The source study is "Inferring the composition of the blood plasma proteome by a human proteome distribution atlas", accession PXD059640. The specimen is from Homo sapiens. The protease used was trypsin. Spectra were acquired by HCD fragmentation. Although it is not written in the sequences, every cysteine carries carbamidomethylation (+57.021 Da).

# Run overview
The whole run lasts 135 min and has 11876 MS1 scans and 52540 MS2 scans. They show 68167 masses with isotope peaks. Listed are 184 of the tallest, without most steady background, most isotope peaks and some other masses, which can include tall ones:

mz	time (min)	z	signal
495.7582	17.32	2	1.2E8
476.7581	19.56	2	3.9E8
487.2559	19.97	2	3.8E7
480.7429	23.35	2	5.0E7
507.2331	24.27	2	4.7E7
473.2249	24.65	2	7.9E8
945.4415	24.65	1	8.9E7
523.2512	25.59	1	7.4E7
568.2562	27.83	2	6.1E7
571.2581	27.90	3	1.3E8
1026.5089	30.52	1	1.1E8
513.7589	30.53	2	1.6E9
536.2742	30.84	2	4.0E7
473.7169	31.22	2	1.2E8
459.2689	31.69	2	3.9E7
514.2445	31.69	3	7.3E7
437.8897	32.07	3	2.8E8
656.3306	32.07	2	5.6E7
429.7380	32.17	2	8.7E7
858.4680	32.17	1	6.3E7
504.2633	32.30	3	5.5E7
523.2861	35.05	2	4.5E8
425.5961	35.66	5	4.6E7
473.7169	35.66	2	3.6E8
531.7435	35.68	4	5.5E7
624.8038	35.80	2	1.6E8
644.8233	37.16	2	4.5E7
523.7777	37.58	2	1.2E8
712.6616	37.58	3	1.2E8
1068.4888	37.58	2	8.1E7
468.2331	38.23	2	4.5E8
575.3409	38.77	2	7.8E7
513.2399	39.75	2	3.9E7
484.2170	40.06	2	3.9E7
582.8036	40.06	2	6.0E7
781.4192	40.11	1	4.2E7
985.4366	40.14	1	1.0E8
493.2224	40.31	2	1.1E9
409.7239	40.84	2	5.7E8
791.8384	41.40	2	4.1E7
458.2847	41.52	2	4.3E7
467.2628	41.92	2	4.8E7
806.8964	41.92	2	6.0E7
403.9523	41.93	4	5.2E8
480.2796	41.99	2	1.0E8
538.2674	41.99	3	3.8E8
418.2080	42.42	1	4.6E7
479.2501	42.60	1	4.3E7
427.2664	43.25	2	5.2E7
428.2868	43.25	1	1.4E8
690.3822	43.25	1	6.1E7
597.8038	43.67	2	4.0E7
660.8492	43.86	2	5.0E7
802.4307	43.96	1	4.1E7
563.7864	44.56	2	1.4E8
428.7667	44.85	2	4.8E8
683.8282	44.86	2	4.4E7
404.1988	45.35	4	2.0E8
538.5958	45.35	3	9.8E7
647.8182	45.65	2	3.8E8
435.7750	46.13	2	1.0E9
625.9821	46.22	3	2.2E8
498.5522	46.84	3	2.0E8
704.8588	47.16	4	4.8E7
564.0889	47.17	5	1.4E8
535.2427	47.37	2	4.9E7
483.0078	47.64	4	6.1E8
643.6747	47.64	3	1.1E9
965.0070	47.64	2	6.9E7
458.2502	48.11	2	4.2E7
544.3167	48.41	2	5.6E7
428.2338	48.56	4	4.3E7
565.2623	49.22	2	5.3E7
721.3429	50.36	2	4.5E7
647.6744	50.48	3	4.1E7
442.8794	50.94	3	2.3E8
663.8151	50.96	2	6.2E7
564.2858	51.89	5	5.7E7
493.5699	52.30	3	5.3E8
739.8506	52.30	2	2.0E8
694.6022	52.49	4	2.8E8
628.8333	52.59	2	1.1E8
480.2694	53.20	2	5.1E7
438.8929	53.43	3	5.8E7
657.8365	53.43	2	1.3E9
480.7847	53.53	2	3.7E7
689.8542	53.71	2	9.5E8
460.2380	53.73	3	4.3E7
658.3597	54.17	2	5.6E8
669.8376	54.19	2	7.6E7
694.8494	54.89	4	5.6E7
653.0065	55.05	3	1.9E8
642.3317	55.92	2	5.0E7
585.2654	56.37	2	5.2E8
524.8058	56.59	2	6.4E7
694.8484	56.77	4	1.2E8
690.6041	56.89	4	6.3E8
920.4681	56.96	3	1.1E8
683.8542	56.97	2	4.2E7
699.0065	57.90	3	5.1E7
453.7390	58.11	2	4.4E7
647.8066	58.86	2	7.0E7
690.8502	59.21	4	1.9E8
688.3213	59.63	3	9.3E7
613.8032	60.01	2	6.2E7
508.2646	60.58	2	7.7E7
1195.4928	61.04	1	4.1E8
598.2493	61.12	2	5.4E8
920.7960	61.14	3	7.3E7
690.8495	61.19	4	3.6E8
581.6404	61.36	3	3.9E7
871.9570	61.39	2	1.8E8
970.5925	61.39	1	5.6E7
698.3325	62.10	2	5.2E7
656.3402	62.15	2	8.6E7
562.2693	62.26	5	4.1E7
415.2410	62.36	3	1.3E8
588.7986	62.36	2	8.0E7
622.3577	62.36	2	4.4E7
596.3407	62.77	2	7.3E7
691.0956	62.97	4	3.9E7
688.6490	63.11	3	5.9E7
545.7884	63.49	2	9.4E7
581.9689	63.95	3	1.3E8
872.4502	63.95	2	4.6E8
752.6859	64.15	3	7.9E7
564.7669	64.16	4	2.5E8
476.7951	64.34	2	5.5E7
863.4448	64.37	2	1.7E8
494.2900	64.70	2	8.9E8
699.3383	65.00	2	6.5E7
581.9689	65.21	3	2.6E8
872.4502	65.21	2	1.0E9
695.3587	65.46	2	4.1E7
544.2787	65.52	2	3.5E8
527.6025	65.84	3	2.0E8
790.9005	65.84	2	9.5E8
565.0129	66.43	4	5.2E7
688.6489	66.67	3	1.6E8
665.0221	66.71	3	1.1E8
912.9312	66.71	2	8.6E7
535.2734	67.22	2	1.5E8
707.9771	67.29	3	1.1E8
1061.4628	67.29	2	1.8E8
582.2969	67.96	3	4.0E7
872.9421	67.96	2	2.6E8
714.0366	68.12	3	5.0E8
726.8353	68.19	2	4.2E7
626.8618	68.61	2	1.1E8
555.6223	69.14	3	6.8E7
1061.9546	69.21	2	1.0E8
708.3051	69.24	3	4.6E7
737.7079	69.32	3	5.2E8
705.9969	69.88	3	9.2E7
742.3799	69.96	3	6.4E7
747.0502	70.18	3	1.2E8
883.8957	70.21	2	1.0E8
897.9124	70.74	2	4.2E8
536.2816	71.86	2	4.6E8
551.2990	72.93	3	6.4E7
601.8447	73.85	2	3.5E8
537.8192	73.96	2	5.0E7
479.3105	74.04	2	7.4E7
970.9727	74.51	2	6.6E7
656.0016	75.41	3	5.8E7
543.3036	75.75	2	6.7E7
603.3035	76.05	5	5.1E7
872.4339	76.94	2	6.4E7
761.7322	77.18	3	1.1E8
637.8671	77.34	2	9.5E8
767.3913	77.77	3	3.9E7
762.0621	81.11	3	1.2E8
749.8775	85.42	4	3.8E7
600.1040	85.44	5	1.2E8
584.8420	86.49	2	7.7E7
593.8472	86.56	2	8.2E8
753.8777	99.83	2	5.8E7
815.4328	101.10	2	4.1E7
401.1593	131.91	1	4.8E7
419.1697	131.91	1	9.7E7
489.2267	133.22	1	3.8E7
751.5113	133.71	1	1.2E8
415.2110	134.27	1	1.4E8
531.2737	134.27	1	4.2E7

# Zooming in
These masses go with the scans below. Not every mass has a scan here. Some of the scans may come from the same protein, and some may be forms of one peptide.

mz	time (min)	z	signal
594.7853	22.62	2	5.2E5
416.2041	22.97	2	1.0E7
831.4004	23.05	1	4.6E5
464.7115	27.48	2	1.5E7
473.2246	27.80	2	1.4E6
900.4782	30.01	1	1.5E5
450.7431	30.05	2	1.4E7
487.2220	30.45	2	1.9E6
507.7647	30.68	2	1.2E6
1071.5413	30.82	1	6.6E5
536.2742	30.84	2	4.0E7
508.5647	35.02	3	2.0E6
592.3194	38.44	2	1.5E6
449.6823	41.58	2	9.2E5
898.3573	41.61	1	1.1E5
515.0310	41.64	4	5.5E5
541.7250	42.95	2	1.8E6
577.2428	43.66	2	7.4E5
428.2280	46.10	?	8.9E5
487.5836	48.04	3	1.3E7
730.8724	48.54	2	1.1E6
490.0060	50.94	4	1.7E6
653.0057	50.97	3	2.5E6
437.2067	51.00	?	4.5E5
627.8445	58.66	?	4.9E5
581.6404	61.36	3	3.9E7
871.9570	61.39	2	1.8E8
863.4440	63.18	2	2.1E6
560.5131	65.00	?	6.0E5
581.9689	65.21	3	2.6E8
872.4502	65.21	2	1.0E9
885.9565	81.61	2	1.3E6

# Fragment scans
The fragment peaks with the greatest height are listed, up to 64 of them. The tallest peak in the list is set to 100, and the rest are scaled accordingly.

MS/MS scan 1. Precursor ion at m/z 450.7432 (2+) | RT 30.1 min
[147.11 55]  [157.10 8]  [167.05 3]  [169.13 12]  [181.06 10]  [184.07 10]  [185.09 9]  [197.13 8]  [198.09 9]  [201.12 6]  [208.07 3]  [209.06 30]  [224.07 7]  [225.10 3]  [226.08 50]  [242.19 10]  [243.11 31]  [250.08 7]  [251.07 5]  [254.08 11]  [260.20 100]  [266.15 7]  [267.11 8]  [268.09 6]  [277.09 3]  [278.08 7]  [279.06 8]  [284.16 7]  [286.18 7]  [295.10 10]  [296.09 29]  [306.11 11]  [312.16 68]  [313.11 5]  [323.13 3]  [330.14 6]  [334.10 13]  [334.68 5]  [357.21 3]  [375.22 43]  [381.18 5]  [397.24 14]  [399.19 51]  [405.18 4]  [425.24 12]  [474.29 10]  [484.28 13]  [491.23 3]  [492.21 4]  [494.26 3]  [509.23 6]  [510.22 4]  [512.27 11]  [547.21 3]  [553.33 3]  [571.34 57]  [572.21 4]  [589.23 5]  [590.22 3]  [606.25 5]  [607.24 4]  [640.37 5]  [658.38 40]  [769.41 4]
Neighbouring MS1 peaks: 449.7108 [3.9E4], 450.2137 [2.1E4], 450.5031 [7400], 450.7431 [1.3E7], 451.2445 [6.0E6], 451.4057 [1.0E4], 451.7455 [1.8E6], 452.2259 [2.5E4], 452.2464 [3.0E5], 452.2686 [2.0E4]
Interpreted peaks: y1 147.11; y2 260.20; y3 375.22; y4 474.29; y5 571.34; y5++ 286.18; y6 658.38; b2 243.11; b3 330.14; y2-H2O 242.19; y3-H2O 357.21; y5-H2O 553.33; y6-H2O 640.37; y7-NH3 769.41; b2-H2O 225.10; b2-NH3 226.08; b3-NH3 313.11; b5-NH3 509.23; internal-SP-CO 157.10; internal-PV-CO 169.13; internal-SP 185.09; internal-PV 197.13; internal-SPV-H2O 266.15; internal-SPV 284.16; internal-PVD 312.16; internal-SPVD 399.19; internal-PVDI 425.24
Best match: NQSPVDIK
Estimated probability: 0.99

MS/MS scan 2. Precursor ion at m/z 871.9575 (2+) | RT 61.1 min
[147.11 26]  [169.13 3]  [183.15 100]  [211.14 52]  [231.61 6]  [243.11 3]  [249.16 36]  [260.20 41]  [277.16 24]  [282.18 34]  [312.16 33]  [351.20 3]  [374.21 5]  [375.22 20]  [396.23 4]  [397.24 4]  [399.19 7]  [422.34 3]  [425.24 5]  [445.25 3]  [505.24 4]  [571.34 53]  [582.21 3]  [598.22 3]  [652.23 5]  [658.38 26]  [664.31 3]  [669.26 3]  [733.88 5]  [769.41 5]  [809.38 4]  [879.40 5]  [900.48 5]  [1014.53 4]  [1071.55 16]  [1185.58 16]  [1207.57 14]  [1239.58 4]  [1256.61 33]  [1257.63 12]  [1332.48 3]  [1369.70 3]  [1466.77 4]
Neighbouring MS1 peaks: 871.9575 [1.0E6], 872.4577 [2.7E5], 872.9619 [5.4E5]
Against scan 1, this peptide measures about 842.43 Da heavier. The peaks in common include scan 1's y1, y2, y3, y5 and y6.
Interpreted peaks: y1 147.11; y2 260.20; y3 375.22; y5 571.34; y6 658.38; y8 900.48; y9 1014.53; y10 1071.55; y11 1185.58; y12 1256.61; y13 1369.70; y14 1466.77; y14++ 733.88; b2 277.16; b3 374.21; y7-NH3 769.41; y12-NH3 1239.58; a2 249.16; internal-PI-CO 183.15; internal-PI 211.14; internal-NQ 243.11; internal-PIA 282.18; internal-PVD 312.16; internal-PIAN 396.23; internal-SPVD 399.19; internal-PVDI 425.24; internal-YPIA 445.25
Best match: LYPIANGNNQSPVDIK
Estimated probability: 0.99

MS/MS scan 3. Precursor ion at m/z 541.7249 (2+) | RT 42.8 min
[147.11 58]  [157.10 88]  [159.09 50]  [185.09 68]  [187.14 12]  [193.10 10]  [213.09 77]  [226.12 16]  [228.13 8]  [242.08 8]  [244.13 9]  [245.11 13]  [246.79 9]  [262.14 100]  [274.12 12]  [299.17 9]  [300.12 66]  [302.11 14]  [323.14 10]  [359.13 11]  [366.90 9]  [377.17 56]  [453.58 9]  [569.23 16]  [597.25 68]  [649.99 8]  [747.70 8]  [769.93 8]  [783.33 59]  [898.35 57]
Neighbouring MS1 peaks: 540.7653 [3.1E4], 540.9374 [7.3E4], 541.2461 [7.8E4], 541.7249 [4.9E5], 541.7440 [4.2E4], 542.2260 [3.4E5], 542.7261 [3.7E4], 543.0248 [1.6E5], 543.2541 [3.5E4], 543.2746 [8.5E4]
Interpreted peaks: y1 147.11; y2 262.14; y3 377.17; y5 597.25; y6 783.33; y7 898.35; b2 185.09; b3 300.12; y2-H2O 244.13; y2-NH3 245.11; a2 157.10; internal-PD 213.09; internal-DW-CO 274.12; internal-DW 302.11; internal-DWG 359.13; W immonium 159.09
Best match: SPDWGYDDK
Estimated probability: 0.99

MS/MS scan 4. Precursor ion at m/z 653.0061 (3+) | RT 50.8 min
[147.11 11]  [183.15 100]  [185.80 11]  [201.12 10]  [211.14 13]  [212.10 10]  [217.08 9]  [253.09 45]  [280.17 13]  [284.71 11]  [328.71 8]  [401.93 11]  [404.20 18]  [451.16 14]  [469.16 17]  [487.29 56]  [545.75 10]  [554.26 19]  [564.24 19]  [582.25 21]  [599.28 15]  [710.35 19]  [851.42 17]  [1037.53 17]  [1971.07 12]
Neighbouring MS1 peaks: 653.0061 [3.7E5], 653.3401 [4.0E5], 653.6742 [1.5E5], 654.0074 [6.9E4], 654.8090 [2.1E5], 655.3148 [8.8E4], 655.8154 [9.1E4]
Interpreted peaks: y1 147.11; y5 487.29; y8 851.42; y10 1037.53; b2 253.09; b5 582.25; b6 710.35; b7++ 404.20; y2-NH3 201.12; b5-H2O 564.24; a5 554.26; internal-PI-CO 183.15; internal-PI 211.14; internal-NP 212.10; internal-DT 217.08
Best match: HDTS(+27.99)LKPISVSYNPATAK
Estimated probability: 0.40
Also possible: HDT(+27.99)SLKPISVSYNPATAK [0.35]; (+27.99)-HDTSLKPISVSYNPATAK [0.15]
Same sequence; the site is what is uncertain.

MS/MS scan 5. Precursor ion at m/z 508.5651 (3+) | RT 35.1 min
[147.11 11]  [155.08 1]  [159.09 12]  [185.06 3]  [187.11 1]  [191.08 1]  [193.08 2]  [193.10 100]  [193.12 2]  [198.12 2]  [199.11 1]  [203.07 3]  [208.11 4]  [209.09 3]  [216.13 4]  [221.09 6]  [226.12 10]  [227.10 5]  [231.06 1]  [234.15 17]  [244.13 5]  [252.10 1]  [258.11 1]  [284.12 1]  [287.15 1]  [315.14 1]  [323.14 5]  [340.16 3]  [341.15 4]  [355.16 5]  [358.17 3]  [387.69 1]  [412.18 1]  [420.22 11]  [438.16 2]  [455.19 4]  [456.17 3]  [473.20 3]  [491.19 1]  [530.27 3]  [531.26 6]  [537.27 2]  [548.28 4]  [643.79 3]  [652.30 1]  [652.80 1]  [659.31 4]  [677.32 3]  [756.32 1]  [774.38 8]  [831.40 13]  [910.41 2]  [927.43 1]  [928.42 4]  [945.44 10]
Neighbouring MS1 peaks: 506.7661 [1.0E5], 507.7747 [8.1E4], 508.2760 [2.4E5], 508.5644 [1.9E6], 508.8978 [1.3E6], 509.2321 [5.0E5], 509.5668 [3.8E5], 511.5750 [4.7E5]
Interpreted peaks: y1 147.11; y2 234.15; y3 420.22; y4 548.28; y5 677.32; y6 774.38; y6++ 387.69; y7 831.40; y8 945.44; y9++ 537.27; y11++ 652.30; b2 221.09; y2-H2O 216.13; y4-H2O 530.27; y4-NH3 531.26; y5-H2O 659.31; y8-H2O 927.43; y8-NH3 928.42; y11-NH3++ 643.79; a2 193.10; internal-GP 155.08; internal-PE-CO 199.11; internal-DD-CO 203.07; internal-PE-H2O 209.09; internal-PE 227.10; internal-DD 231.06; internal-DK 244.13; internal-EQ 258.11; internal-GPE 284.12; internal-QW-CO 287.15; internal-QW 315.14; internal-PEQ 355.16; internal-DKN 358.17; internal-GPEQ 412.18; internal-DDKN 473.20; W immonium 159.09; y11++ isotope 652.80
Best match: GYDDKNGPEQWSK
Estimated probability: 0.99

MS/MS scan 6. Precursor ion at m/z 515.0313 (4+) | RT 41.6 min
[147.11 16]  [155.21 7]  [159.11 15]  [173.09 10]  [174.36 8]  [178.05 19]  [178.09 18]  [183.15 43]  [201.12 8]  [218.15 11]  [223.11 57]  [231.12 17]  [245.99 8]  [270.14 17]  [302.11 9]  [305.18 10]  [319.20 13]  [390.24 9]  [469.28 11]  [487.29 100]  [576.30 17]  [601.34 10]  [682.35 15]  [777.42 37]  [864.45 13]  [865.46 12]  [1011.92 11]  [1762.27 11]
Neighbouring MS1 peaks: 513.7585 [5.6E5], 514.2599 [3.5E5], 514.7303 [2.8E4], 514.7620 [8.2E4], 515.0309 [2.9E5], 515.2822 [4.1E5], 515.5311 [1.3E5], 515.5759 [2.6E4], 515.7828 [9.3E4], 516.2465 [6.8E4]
Interpreted peaks: y1 147.11; y2 218.15; y3 319.20; y4 390.24; y5 487.29; y6 601.34; b6 682.35; y2-NH3 201.12; y5-H2O 469.28; internal-PAT 270.14
Best match: KHDTSLKPISVSYNPATAK
Estimated probability: 0.90

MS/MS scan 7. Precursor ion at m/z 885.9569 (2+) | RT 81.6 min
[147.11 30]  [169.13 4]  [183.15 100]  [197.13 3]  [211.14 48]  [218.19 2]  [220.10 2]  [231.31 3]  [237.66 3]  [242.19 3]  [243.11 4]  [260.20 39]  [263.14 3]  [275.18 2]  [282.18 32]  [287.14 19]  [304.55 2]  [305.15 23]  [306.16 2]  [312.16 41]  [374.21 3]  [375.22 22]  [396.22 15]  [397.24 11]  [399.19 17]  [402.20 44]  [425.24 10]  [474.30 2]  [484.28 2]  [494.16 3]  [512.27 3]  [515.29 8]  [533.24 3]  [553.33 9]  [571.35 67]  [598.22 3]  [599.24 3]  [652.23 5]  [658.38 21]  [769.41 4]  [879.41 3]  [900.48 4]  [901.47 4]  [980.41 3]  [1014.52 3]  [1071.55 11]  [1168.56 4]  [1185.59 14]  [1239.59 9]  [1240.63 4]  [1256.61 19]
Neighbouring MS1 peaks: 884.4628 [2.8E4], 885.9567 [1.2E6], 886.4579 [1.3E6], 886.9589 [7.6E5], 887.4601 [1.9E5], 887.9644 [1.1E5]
Compared with scan 2, the neutral mass is about 28.00 Da heavier. The peaks in common include that scan's y3, y5, y6, y8, y9, y10, y11 and y12. Moved by the same mass: scan 2's b2 to 305.15, b3 to 402.20.
Interpreted peaks: y1 147.11; y2 260.20; y3 375.22; y5 571.35; y6 658.38; y8 900.48; y9 1014.52; y10 1071.55; y11 1185.59; y12 1256.61; b2 305.15; b3 402.20; b4 515.29; y2-H2O 242.19; y5-H2O 553.33; y7-NH3 769.41; y11-NH3 1168.56; b2-H2O 287.14; a3 374.21; internal-PV-CO 169.13; internal-PI-CO 183.15; internal-PV 197.13; internal-PI 211.14; internal-NQ 243.11; internal-PIA 282.18; internal-PVD 312.16; internal-PIAN 396.22; internal-SPVD 399.19; internal-PVDI 425.24
Best match: (+27.99)-LYPIANGNNQSPVDIK
Estimated probability: 0.90

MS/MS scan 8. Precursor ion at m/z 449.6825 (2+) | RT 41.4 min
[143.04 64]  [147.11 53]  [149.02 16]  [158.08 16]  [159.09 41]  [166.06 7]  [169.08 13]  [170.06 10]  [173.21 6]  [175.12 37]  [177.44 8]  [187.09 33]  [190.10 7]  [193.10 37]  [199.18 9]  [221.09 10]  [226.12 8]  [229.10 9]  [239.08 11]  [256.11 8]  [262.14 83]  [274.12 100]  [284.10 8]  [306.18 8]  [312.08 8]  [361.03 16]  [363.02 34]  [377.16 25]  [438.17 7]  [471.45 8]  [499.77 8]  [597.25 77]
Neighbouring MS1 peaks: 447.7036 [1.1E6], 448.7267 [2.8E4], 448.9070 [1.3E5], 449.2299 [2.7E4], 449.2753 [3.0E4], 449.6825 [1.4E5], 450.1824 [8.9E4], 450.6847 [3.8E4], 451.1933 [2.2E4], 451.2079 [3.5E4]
Against scan 3, the neutral mass is about 184.08 Da lighter. Shared peaks include that scan's y1, y2, y3 and y5.
Interpreted peaks: y1 147.11; y2 262.14; y3 377.16; y5 597.25; b2-H2O 284.10; a2 274.12; internal-GY-CO 193.10; internal-GY 221.09; W immonium 159.09
Best match: DWGYDDK
Estimated probability: 0.95

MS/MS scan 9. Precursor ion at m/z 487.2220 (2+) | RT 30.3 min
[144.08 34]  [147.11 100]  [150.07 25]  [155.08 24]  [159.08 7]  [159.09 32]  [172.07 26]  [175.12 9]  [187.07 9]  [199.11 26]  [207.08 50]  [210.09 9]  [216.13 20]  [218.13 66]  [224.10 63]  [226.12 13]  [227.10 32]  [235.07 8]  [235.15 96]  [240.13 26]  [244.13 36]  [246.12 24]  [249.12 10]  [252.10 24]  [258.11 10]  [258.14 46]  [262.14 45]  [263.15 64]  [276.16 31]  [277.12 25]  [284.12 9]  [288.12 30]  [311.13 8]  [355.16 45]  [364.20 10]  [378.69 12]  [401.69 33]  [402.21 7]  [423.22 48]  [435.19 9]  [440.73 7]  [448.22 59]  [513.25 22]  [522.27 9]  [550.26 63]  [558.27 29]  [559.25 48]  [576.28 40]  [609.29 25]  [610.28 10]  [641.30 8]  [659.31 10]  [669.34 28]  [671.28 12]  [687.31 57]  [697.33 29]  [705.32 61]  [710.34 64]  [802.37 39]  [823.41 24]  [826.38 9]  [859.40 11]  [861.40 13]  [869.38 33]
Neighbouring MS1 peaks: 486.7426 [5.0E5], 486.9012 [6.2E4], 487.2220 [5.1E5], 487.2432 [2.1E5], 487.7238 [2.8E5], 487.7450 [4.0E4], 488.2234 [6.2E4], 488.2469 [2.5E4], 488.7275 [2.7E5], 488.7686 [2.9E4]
Interpreted peaks: y1 147.11; y2 262.14; y3 448.22; y4 576.28; y5 705.32; y6 802.37; y6++ 401.69; y7 859.40; b2 172.07; y2-H2O 244.13; y4-H2O 558.27; y4-NH3 559.25; y5-H2O 687.31; b3-NH3 252.10; a2 144.08; internal-GPE 284.12; internal-PEQ 355.16; W immonium 159.09
Best match: NGPEQWS(+27.99)K
Estimated probability: 0.90

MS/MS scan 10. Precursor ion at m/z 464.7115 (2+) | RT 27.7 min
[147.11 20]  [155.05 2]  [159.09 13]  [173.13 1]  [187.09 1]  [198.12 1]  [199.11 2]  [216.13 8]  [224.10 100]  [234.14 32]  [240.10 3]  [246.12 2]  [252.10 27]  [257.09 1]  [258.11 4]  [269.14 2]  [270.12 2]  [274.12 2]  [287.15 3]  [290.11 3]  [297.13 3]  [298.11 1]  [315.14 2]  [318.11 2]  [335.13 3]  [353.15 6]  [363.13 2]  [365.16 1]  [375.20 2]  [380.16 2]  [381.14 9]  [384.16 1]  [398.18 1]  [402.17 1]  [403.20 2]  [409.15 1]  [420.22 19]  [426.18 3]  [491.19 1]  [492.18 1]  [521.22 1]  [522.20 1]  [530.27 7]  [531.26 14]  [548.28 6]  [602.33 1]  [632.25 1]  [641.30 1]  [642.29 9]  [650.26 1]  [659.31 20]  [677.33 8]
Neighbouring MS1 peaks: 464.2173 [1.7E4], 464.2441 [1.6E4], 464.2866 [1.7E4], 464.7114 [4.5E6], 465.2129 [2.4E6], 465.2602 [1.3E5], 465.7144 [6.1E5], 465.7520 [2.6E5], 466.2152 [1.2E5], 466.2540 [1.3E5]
Compared with scan 5, the neutral mass is about 595.27 Da lighter. Shared peaks include scan 5's y1, y2, y3, y4 and y5.
Interpreted peaks: y1 147.11; y2 234.14; y3 420.22; y4 548.28; y5 677.33; b2 155.05; b3 252.10; b4 381.14; y2-H2O 216.13; y3-NH3 403.20; y4-H2O 530.27; y4-NH3 531.26; y5-H2O 659.31; b4-H2O 363.13; b5-H2O 491.19; b5-NH3 492.18; a3 224.10; a4 353.15; internal-EQ-H2O 240.10; internal-WS-CO 246.12; internal-EQ 258.11; internal-WS 274.12; internal-QW-CO 287.15; internal-QW 315.14; W immonium 159.09
Best match: N(-17.03)GPEQWSK
Estimated probability: 0.70

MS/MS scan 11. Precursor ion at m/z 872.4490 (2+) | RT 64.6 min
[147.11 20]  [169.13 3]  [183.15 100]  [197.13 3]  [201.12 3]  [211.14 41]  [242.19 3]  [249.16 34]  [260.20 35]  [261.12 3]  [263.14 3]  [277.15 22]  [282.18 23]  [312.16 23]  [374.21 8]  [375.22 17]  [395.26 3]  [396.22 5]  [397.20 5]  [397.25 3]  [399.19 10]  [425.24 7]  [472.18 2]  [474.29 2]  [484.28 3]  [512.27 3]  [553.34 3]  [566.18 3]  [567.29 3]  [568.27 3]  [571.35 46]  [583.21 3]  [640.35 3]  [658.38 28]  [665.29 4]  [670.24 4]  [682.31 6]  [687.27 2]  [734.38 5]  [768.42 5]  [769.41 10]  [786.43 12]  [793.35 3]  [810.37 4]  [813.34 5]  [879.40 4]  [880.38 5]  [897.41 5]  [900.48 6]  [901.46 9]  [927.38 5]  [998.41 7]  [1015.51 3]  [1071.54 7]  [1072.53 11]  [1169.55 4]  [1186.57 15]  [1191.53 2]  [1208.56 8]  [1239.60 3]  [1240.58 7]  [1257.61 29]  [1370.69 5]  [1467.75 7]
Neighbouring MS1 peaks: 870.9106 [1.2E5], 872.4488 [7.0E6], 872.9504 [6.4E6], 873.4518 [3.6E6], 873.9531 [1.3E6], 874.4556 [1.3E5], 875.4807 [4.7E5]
Compared with scan 2, the neutral mass is about 0.98 Da heavier. Shared peaks include that scan's b2, b3, y1, y2, y3, y5 and y6. Shifted by that mass: scan 2's y8 to 901.46, y9 to 1015.51, y10 to 1072.53, y11 to 1186.57, y12 to 1257.61.
Interpreted peaks: y1 147.11; y2 260.20; y3 375.22; y4 474.29; y5 571.35; y6 658.38; y7 786.43; y8 901.46; y9 1015.51; y10 1072.53; y11 1186.57; y12 1257.61; y13 1370.69; y14 1467.75; y14++ 734.38; b2 277.15; b3 374.21; y2-H2O 242.19; y5-H2O 553.34; y7-H2O 768.42; y7-NH3 769.41; y11-NH3 1169.55; y12-H2O 1239.60; y12-NH3 1240.58; a2 249.16; internal-PV-CO 169.13; internal-PI-CO 183.15; internal-PV 197.13; internal-PI 211.14; internal-YP 261.12; internal-PIA 282.18; internal-PVD 312.16; internal-PIAN 396.22; internal-SPVD 399.19; internal-PVDI 425.24; internal-PIANGN 567.29
Best match: LYPIANGNN(+0.98)QSPVDIK
Estimated probability: 0.85
Also possible: LYPIANGN(+0.98)NQSPVDIK [0.10]
Same sequence; the site is what is uncertain.

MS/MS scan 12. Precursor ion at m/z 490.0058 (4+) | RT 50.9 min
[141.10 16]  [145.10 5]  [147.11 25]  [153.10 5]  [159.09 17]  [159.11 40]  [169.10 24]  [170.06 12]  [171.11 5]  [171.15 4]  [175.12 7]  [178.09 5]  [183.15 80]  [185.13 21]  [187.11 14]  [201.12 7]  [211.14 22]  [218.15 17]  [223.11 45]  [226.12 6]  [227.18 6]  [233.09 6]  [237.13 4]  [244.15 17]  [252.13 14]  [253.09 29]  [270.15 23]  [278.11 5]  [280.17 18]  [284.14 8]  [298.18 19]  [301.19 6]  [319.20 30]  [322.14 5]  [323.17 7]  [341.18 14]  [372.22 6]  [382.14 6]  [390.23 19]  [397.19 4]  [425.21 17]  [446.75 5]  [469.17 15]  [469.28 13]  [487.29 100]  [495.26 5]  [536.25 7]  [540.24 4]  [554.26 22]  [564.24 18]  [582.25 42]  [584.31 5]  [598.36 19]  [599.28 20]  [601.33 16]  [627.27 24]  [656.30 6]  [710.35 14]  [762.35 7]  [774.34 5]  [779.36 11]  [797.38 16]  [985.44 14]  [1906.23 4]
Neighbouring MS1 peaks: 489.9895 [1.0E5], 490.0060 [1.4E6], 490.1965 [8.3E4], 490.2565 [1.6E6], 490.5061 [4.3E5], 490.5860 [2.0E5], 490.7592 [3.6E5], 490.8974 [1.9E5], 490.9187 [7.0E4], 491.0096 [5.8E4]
Against scan 6, this peptide measures about 100.10 Da lighter. The peaks in common include that scan's y1, y2, y3, y4, y5 and y6. Shifted by that mass: that scan's b6 to 582.25 (b5 here).
Interpreted peaks: y1 147.11; y2 218.15; y3 319.20; y4 390.23; y5 487.29; y5++ 244.15; y6 601.33; b3 382.14; b4 469.17; b5 582.25; b6 710.35; y2-NH3 201.12; y3-H2O 301.19; y4-H2O 372.22; y4-NH3++ 187.11; y5-H2O 469.28; b5-H2O 564.24; b9-H2O++ 495.26; a2 253.09; a5 554.26; internal-PAT-H2O 252.13; internal-PAT 270.15; internal-PIS-H2O 280.17; internal-PIS 298.18; internal-PATA 341.18
Best match: (+27.99)-HDTSLKPISVSYNPATAK
Estimated probability: 0.70
Also possible: HDT(+27.99)SLKPISVSYNPATAK [0.15]
Same sequence; the site is what is uncertain.

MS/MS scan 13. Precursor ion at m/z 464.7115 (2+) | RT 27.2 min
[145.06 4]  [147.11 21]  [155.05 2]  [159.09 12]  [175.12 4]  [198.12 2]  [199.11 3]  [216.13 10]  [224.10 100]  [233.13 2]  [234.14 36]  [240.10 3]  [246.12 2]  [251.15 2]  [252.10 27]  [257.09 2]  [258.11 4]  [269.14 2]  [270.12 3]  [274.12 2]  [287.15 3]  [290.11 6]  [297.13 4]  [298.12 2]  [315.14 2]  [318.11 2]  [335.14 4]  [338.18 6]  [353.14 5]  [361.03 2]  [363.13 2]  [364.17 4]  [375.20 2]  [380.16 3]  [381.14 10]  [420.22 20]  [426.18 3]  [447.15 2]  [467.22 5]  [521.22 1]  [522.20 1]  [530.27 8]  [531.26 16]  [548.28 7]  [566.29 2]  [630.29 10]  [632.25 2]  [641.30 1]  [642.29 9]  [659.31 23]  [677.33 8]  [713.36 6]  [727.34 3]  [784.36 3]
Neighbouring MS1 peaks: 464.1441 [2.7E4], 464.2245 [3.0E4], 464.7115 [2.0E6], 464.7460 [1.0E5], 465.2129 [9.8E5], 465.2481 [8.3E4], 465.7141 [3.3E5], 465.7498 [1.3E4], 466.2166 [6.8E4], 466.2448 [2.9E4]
Relative to scan 5, the neutral mass is about 595.27 Da lighter. Shared peaks include scan 5's y1, y2, y3, y4 and y5.
Interpreted peaks: y1 147.11; y2 234.14; y3 420.22; y4 548.28; y5 677.33; b2 155.05; b3 252.10; b4 381.14; y2-H2O 216.13; y4-H2O 530.27; y4-NH3 531.26; y5-H2O 659.31; b4-H2O 363.13; a3 224.10; a4 353.14; internal-EQ-H2O 240.10; internal-WS-CO 246.12; internal-EQ 258.11; internal-WS 274.12; internal-QW-CO 287.15; internal-QW 315.14; W immonium 159.09
Best match: N(-17.03)GPEQWSK
Estimated probability: 0.70

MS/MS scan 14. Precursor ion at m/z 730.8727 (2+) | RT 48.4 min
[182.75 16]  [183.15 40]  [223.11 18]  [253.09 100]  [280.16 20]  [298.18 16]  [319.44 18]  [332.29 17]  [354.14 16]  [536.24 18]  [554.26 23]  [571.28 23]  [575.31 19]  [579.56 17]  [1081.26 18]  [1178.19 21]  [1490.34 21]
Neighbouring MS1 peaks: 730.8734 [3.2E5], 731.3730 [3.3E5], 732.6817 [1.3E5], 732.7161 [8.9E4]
Interpreted peaks: b2 253.09; b3 354.14; b5 554.26; b5-H2O 536.24; internal-PIS-H2O 280.16; internal-PIS 298.18
Best match: HDTSLKPISVSYN
Estimated probability: 0.75

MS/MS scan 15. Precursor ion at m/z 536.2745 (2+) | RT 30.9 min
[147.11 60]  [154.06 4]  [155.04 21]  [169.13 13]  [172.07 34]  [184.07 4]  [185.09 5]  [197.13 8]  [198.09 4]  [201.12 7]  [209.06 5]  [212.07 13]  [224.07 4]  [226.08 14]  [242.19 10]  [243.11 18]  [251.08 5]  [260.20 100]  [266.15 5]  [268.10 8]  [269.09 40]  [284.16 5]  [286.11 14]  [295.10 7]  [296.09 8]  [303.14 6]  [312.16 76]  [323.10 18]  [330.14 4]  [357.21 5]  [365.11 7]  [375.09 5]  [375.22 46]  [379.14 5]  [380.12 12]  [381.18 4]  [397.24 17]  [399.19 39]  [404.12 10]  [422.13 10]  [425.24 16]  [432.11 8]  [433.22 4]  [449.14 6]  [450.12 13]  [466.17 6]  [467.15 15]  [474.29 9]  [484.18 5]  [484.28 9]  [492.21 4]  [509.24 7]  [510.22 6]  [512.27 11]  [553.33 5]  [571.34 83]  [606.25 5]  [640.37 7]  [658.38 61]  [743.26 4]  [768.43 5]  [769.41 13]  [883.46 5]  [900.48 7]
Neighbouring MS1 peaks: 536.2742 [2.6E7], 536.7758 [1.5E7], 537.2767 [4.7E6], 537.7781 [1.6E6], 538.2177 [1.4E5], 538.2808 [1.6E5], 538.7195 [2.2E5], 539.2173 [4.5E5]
Relative to scan 1, this peptide measures about 171.06 Da heavier. Recurring here: scan 1's y1, y2, y3, y4, y5 and y6.
Interpreted peaks: y1 147.11; y2 260.20; y3 375.22; y4 474.29; y5 571.34; y6 658.38; y8 900.48; b2 172.07; b3 286.11; y2-H2O 242.19; y3-H2O 357.21; y5-H2O 553.33; y6-H2O 640.37; y7-H2O 768.43; y7-NH3 769.41; y8-NH3 883.46; b2-H2O 154.06; b2-NH3 155.04; b3-H2O 268.10; b3-NH3 269.09; b5-NH3 484.18; internal-PV-CO 169.13; internal-SP 185.09; internal-PV 197.13; internal-NQ 243.11; internal-SPV-H2O 266.15; internal-SPV 284.16; internal-PVD 312.16; internal-NQS 330.14; internal-SPVD 399.19; internal-PVDI 425.24
Best match: GNNQSPVDIK
Estimated probability: 0.99

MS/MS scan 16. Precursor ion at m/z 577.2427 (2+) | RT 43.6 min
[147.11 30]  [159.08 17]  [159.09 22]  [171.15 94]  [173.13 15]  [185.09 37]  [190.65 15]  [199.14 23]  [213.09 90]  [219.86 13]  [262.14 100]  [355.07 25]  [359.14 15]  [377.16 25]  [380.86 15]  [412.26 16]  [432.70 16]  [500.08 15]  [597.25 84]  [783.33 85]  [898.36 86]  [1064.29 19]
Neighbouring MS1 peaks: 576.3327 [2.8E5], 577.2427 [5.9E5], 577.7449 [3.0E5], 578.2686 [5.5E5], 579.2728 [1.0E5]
Compared with scan 3, the neutral mass is about 71.04 Da heavier. Shared peaks include that scan's y1, y2, y3, y5, y6 and y7.
Interpreted peaks: y1 147.11; y2 262.14; y3 377.16; y5 597.25; y6 783.33; y7 898.36; b2 159.08; internal-SP 185.09; internal-PD 213.09; internal-DWG 359.14; W immonium 159.09
Best match: ASPDWGYDDK
Estimated probability: 0.99

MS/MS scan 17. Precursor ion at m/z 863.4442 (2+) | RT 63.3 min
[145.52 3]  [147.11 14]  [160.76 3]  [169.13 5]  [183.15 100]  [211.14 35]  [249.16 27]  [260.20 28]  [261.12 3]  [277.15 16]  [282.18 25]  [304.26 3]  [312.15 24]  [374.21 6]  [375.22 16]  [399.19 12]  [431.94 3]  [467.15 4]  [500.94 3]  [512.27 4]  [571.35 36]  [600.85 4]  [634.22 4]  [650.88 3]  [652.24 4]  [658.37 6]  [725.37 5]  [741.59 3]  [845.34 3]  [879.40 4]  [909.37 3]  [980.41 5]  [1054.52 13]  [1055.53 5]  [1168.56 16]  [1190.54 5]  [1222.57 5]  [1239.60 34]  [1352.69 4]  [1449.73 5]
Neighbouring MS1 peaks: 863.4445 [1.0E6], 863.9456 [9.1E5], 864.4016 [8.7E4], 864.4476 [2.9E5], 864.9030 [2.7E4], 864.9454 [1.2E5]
Interpreted peaks: y1 147.11; y2 260.20; y3 375.22; y5 571.35; y6 658.37; y10 1054.52; y11 1168.56; y12 1239.60; y13 1352.69; y14 1449.73; y14++ 725.37; b2 277.15; b3 374.21; y12-NH3 1222.57; a2 249.16; internal-PI-CO 183.15; internal-PI 211.14; internal-YP 261.12; internal-PIA 282.18; internal-PVD 312.15; internal-SPVD 399.19
Best match: LYPIANGN(-17.03)NQSPVDIK
Estimated probability: 0.30
Also possible: LYPIANGNN(-17.03)QSPVDIK [0.30]; LYPIANGNNQ(-17.03)SPVDIK [0.10]
Same sequence; the site is what is uncertain.

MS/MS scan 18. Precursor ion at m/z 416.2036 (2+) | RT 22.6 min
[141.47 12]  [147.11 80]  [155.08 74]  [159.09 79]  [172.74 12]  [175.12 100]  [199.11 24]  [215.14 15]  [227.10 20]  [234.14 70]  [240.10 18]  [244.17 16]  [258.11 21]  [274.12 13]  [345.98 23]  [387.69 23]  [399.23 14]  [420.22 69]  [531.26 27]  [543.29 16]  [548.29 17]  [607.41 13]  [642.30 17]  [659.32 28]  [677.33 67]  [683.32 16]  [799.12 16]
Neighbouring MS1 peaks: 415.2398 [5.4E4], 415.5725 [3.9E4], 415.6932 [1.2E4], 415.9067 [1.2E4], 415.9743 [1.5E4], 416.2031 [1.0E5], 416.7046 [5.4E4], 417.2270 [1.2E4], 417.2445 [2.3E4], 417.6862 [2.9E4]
Against scan 5, this peptide measures about 692.28 Da lighter. Shared peaks include that scan's y1, y2, y3, y4, y5 and y6++.
Interpreted peaks: y1 147.11; y2 234.14; y3 420.22; y4 548.29; y5 677.33; y6++ 387.69; b2 155.08; y4-NH3 531.26; y5-H2O 659.32; internal-PE-CO 199.11; internal-PE 227.10; internal-EQ-H2O 240.10; internal-EQ 258.11; internal-WS 274.12; W immonium 159.09
Best match: GPEQWSK
Estimated probability: 0.99

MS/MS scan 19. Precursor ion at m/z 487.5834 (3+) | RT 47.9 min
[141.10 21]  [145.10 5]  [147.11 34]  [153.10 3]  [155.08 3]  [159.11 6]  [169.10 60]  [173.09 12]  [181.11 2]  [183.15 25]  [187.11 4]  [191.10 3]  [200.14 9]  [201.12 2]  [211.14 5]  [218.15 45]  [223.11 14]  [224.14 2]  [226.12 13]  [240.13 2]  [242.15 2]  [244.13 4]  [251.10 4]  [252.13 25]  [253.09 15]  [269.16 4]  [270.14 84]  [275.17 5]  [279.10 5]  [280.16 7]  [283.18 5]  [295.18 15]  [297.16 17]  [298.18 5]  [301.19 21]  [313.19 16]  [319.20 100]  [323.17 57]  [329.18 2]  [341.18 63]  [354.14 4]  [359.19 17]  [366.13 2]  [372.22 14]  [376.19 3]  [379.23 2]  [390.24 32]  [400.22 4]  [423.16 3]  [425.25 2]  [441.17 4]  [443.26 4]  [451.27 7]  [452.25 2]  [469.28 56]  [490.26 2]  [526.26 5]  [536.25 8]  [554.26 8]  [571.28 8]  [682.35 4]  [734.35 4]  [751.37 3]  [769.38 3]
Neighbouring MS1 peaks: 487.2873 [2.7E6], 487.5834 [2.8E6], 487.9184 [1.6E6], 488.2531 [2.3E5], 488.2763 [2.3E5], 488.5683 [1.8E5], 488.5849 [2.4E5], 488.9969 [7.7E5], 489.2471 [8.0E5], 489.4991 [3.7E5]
Interpreted peaks: b2 253.09; b3 354.14; b4 441.17; b5 554.26; b6 682.35; b9++ 490.26; y2-NH3 279.10; y3-NH3 366.13; b4-H2O 423.16; b5-H2O 536.25; a5 526.26
Best match: HDTSLKPISVSYN
Estimated probability: 0.75

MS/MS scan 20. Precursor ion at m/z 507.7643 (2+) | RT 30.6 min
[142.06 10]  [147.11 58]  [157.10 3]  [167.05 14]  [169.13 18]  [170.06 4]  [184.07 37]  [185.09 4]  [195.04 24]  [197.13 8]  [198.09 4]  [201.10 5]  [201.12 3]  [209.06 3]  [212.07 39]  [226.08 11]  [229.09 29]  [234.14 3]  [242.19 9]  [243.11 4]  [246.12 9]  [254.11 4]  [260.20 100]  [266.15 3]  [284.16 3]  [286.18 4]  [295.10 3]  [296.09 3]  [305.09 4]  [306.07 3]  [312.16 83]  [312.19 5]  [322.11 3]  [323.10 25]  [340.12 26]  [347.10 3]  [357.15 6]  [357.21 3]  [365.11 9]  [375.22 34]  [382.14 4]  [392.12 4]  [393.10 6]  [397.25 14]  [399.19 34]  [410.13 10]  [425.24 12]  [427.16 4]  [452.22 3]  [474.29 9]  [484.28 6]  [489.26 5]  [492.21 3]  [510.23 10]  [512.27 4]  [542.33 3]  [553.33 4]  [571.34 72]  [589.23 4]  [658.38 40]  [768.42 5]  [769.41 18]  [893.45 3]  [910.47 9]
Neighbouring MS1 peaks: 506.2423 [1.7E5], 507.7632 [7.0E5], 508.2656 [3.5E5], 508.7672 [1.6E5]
Compared with scan 15, the neutral mass is about 57.02 Da lighter. Shared peaks include scan 15's y1, y2, y3, y4, y5 and y6. Shifted by that mass: scan 15's b3 to 229.09 (b2 here).
Interpreted peaks: y1 147.11; y2 260.20; y3 375.22; y4 474.29; y5 571.34; y5++ 286.18; y6 658.38; b2 229.09; b3 357.15; y2-H2O 242.19; y3-H2O 357.21; y7-H2O 768.42; y7-NH3 769.41; b2-NH3 212.07; b3-NH3 340.12; b4-NH3 427.16; a2 201.10; internal-SP-CO 157.10; internal-PV-CO 169.13; internal-SP 185.09; internal-PV 197.13; internal-NQ 243.11; internal-SPV-H2O 266.15; internal-SPV 284.16; internal-PVD 312.16; internal-SPVD 399.19; internal-PVDI 425.24
Best match: NNQSPVDIK
Estimated probability: 0.99

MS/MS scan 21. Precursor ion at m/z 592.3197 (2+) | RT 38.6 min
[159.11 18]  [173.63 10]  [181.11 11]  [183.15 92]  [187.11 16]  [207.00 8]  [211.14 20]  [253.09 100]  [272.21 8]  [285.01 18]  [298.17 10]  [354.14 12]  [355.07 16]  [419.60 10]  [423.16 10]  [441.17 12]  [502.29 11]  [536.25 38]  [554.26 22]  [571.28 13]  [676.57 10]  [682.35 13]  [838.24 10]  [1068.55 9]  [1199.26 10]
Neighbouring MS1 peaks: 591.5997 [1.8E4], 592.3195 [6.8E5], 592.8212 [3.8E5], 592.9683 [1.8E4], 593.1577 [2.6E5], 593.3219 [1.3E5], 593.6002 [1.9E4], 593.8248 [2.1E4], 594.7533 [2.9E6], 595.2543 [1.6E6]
Interpreted peaks: y5 502.29; b2 253.09; b3 354.14; b4 441.17; b5 554.26; b6 682.35; y2-H2O 187.11; b4-H2O 423.16; b5-H2O 536.25; internal-PI-CO 183.15; internal-PI 211.14; internal-PIS 298.17
Best match: HDTSLKPISVS
Estimated probability: 0.99

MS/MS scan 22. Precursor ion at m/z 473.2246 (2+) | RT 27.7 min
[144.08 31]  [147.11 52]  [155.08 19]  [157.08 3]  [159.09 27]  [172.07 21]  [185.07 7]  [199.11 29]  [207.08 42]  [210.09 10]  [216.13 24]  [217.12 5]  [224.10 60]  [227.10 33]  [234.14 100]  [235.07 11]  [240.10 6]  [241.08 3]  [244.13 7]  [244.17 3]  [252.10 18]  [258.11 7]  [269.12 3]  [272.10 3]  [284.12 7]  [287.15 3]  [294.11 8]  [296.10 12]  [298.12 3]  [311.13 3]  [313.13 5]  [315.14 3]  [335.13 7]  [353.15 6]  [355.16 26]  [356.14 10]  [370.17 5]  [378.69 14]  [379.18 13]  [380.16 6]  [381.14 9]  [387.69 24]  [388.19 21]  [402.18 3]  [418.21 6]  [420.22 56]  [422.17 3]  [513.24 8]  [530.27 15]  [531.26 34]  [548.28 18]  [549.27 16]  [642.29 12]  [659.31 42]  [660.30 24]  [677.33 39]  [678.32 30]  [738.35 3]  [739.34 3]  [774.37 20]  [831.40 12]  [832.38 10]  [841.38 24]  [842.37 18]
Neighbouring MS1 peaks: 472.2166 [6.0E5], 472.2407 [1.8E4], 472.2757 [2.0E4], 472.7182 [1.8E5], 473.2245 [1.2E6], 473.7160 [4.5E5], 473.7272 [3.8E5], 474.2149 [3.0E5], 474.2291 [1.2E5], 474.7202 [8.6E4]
Compared with scan 9, this peptide measures about 27.99 Da lighter. The peaks in common include scan 9's b2 and y1. Moved by the same mass: scan 9's y2 to 234.14, y3 to 420.22, y4 to 548.28, y5 to 677.33, y6 to 774.37.
Interpreted peaks: y1 147.11; y2 234.14; y3 420.22; y4 548.28; y5 677.33; y6 774.37; y6++ 387.69; y7 831.40; b2 172.07; b3 269.12; y2-H2O 216.13; y2-NH3 217.12; y4-H2O 530.27; y4-NH3 531.26; y5-H2O 659.31; y5-NH3 660.30; y6-H2O++ 378.69; y6-NH3++ 379.18; b3-NH3 252.10; b4-H2O 380.16; b4-NH3 381.14; a2 144.08; internal-GP 155.08; internal-PE-CO 199.11; internal-PE 227.10; internal-EQ-H2O 240.10; internal-EQ 258.11; internal-GPE 284.12; internal-QW-CO 287.15; internal-QW 315.14; internal-PEQ 355.16; internal-QWS 402.18; W immonium 159.09
Best match: NGPEQWSK
Estimated probability: 0.99

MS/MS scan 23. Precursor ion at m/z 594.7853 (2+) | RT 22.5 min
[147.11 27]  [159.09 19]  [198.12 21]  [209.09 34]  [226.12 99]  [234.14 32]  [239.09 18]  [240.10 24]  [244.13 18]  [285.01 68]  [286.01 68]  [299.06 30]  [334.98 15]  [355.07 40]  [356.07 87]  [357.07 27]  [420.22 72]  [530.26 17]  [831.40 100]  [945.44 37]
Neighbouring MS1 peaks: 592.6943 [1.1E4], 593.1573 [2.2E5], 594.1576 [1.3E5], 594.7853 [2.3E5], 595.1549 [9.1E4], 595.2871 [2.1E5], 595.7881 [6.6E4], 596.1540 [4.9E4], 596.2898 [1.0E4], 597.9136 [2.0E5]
Relative to scan 22, the neutral mass is about 243.12 Da heavier. The peaks in common include that scan's y1, y2, y3 and y7.
Interpreted peaks: y1 147.11; y2 234.14; y3 420.22; y7 831.40; y8 945.44; b2 244.13; b2-H2O 226.12; W immonium 159.09
Best match: DKNGPEQWSK
Estimated probability: 0.99

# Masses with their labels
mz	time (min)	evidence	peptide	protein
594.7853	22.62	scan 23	DKNGPEQWSK	CA1
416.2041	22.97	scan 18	GPEQWSK	CA1
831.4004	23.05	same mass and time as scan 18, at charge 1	GPEQWSK	CA1
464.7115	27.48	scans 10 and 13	N(-17.03)GPEQWSK (uncertain)	CA1, if the peptide is right
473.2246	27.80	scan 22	NGPEQWSK	CA1
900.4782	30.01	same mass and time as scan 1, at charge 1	NQSPVDIK	CA1
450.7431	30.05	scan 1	NQSPVDIK	CA1
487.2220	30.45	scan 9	NGPEQWS(+27.99)K	CA1
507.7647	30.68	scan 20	NNQSPVDIK	CA1
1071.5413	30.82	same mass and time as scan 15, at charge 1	GNNQSPVDIK	CA1
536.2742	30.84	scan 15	GNNQSPVDIK	CA1
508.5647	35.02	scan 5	GYDDKNGPEQWSK	CA1
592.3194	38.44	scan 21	HDTSLKPISVS	CA1
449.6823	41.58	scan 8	DWGYDDK	CA1
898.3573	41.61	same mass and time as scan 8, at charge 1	DWGYDDK	CA1
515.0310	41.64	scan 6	KHDTSLKPISVSYNPATAK	CA1
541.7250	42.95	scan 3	SPDWGYDDK	CA1
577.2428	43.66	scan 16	ASPDWGYDDK	CA1
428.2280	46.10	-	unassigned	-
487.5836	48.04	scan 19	HDTSLKPISVSYN (uncertain)	CA1, if the peptide is right
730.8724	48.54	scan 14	HDTSLKPISVSYN (uncertain)	CA1, if the peptide is right
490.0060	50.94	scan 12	(+27.99)-HDTSLKPISVSYNPATAK (site uncertain)	CA1
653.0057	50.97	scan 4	HDTS(+27.99)LKPISVSYNPATAK (site uncertain)	CA1
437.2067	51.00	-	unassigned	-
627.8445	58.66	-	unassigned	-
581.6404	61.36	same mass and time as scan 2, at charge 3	LYPIANGNNQSPVDIK	CA1
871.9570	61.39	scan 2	LYPIANGNNQSPVDIK	CA1
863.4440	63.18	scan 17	LYPIANGN(-17.03)NQSPVDIK (only a guess)	CA1, if the peptide is right
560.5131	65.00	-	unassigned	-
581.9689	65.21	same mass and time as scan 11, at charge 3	LYPIANGNN(+0.98)QSPVDIK (site uncertain)	CA1
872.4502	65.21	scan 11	LYPIANGNN(+0.98)QSPVDIK (site uncertain)	CA1
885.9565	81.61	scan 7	(+27.99)-LYPIANGNNQSPVDIK	CA1

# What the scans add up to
- Scans 1, 2, 3, 4, 5, 6, 7, 8, 9, 11, 12, 15, 16, 18, 20, 21, 22 and 23: 14 peptides of Carbonic anhydrase 1 (CA1, P00915). These scans cover residues 2-35 and 40-58 of its 261 residues. Scans 10, 13, 14, 17 and 19 may belong here too.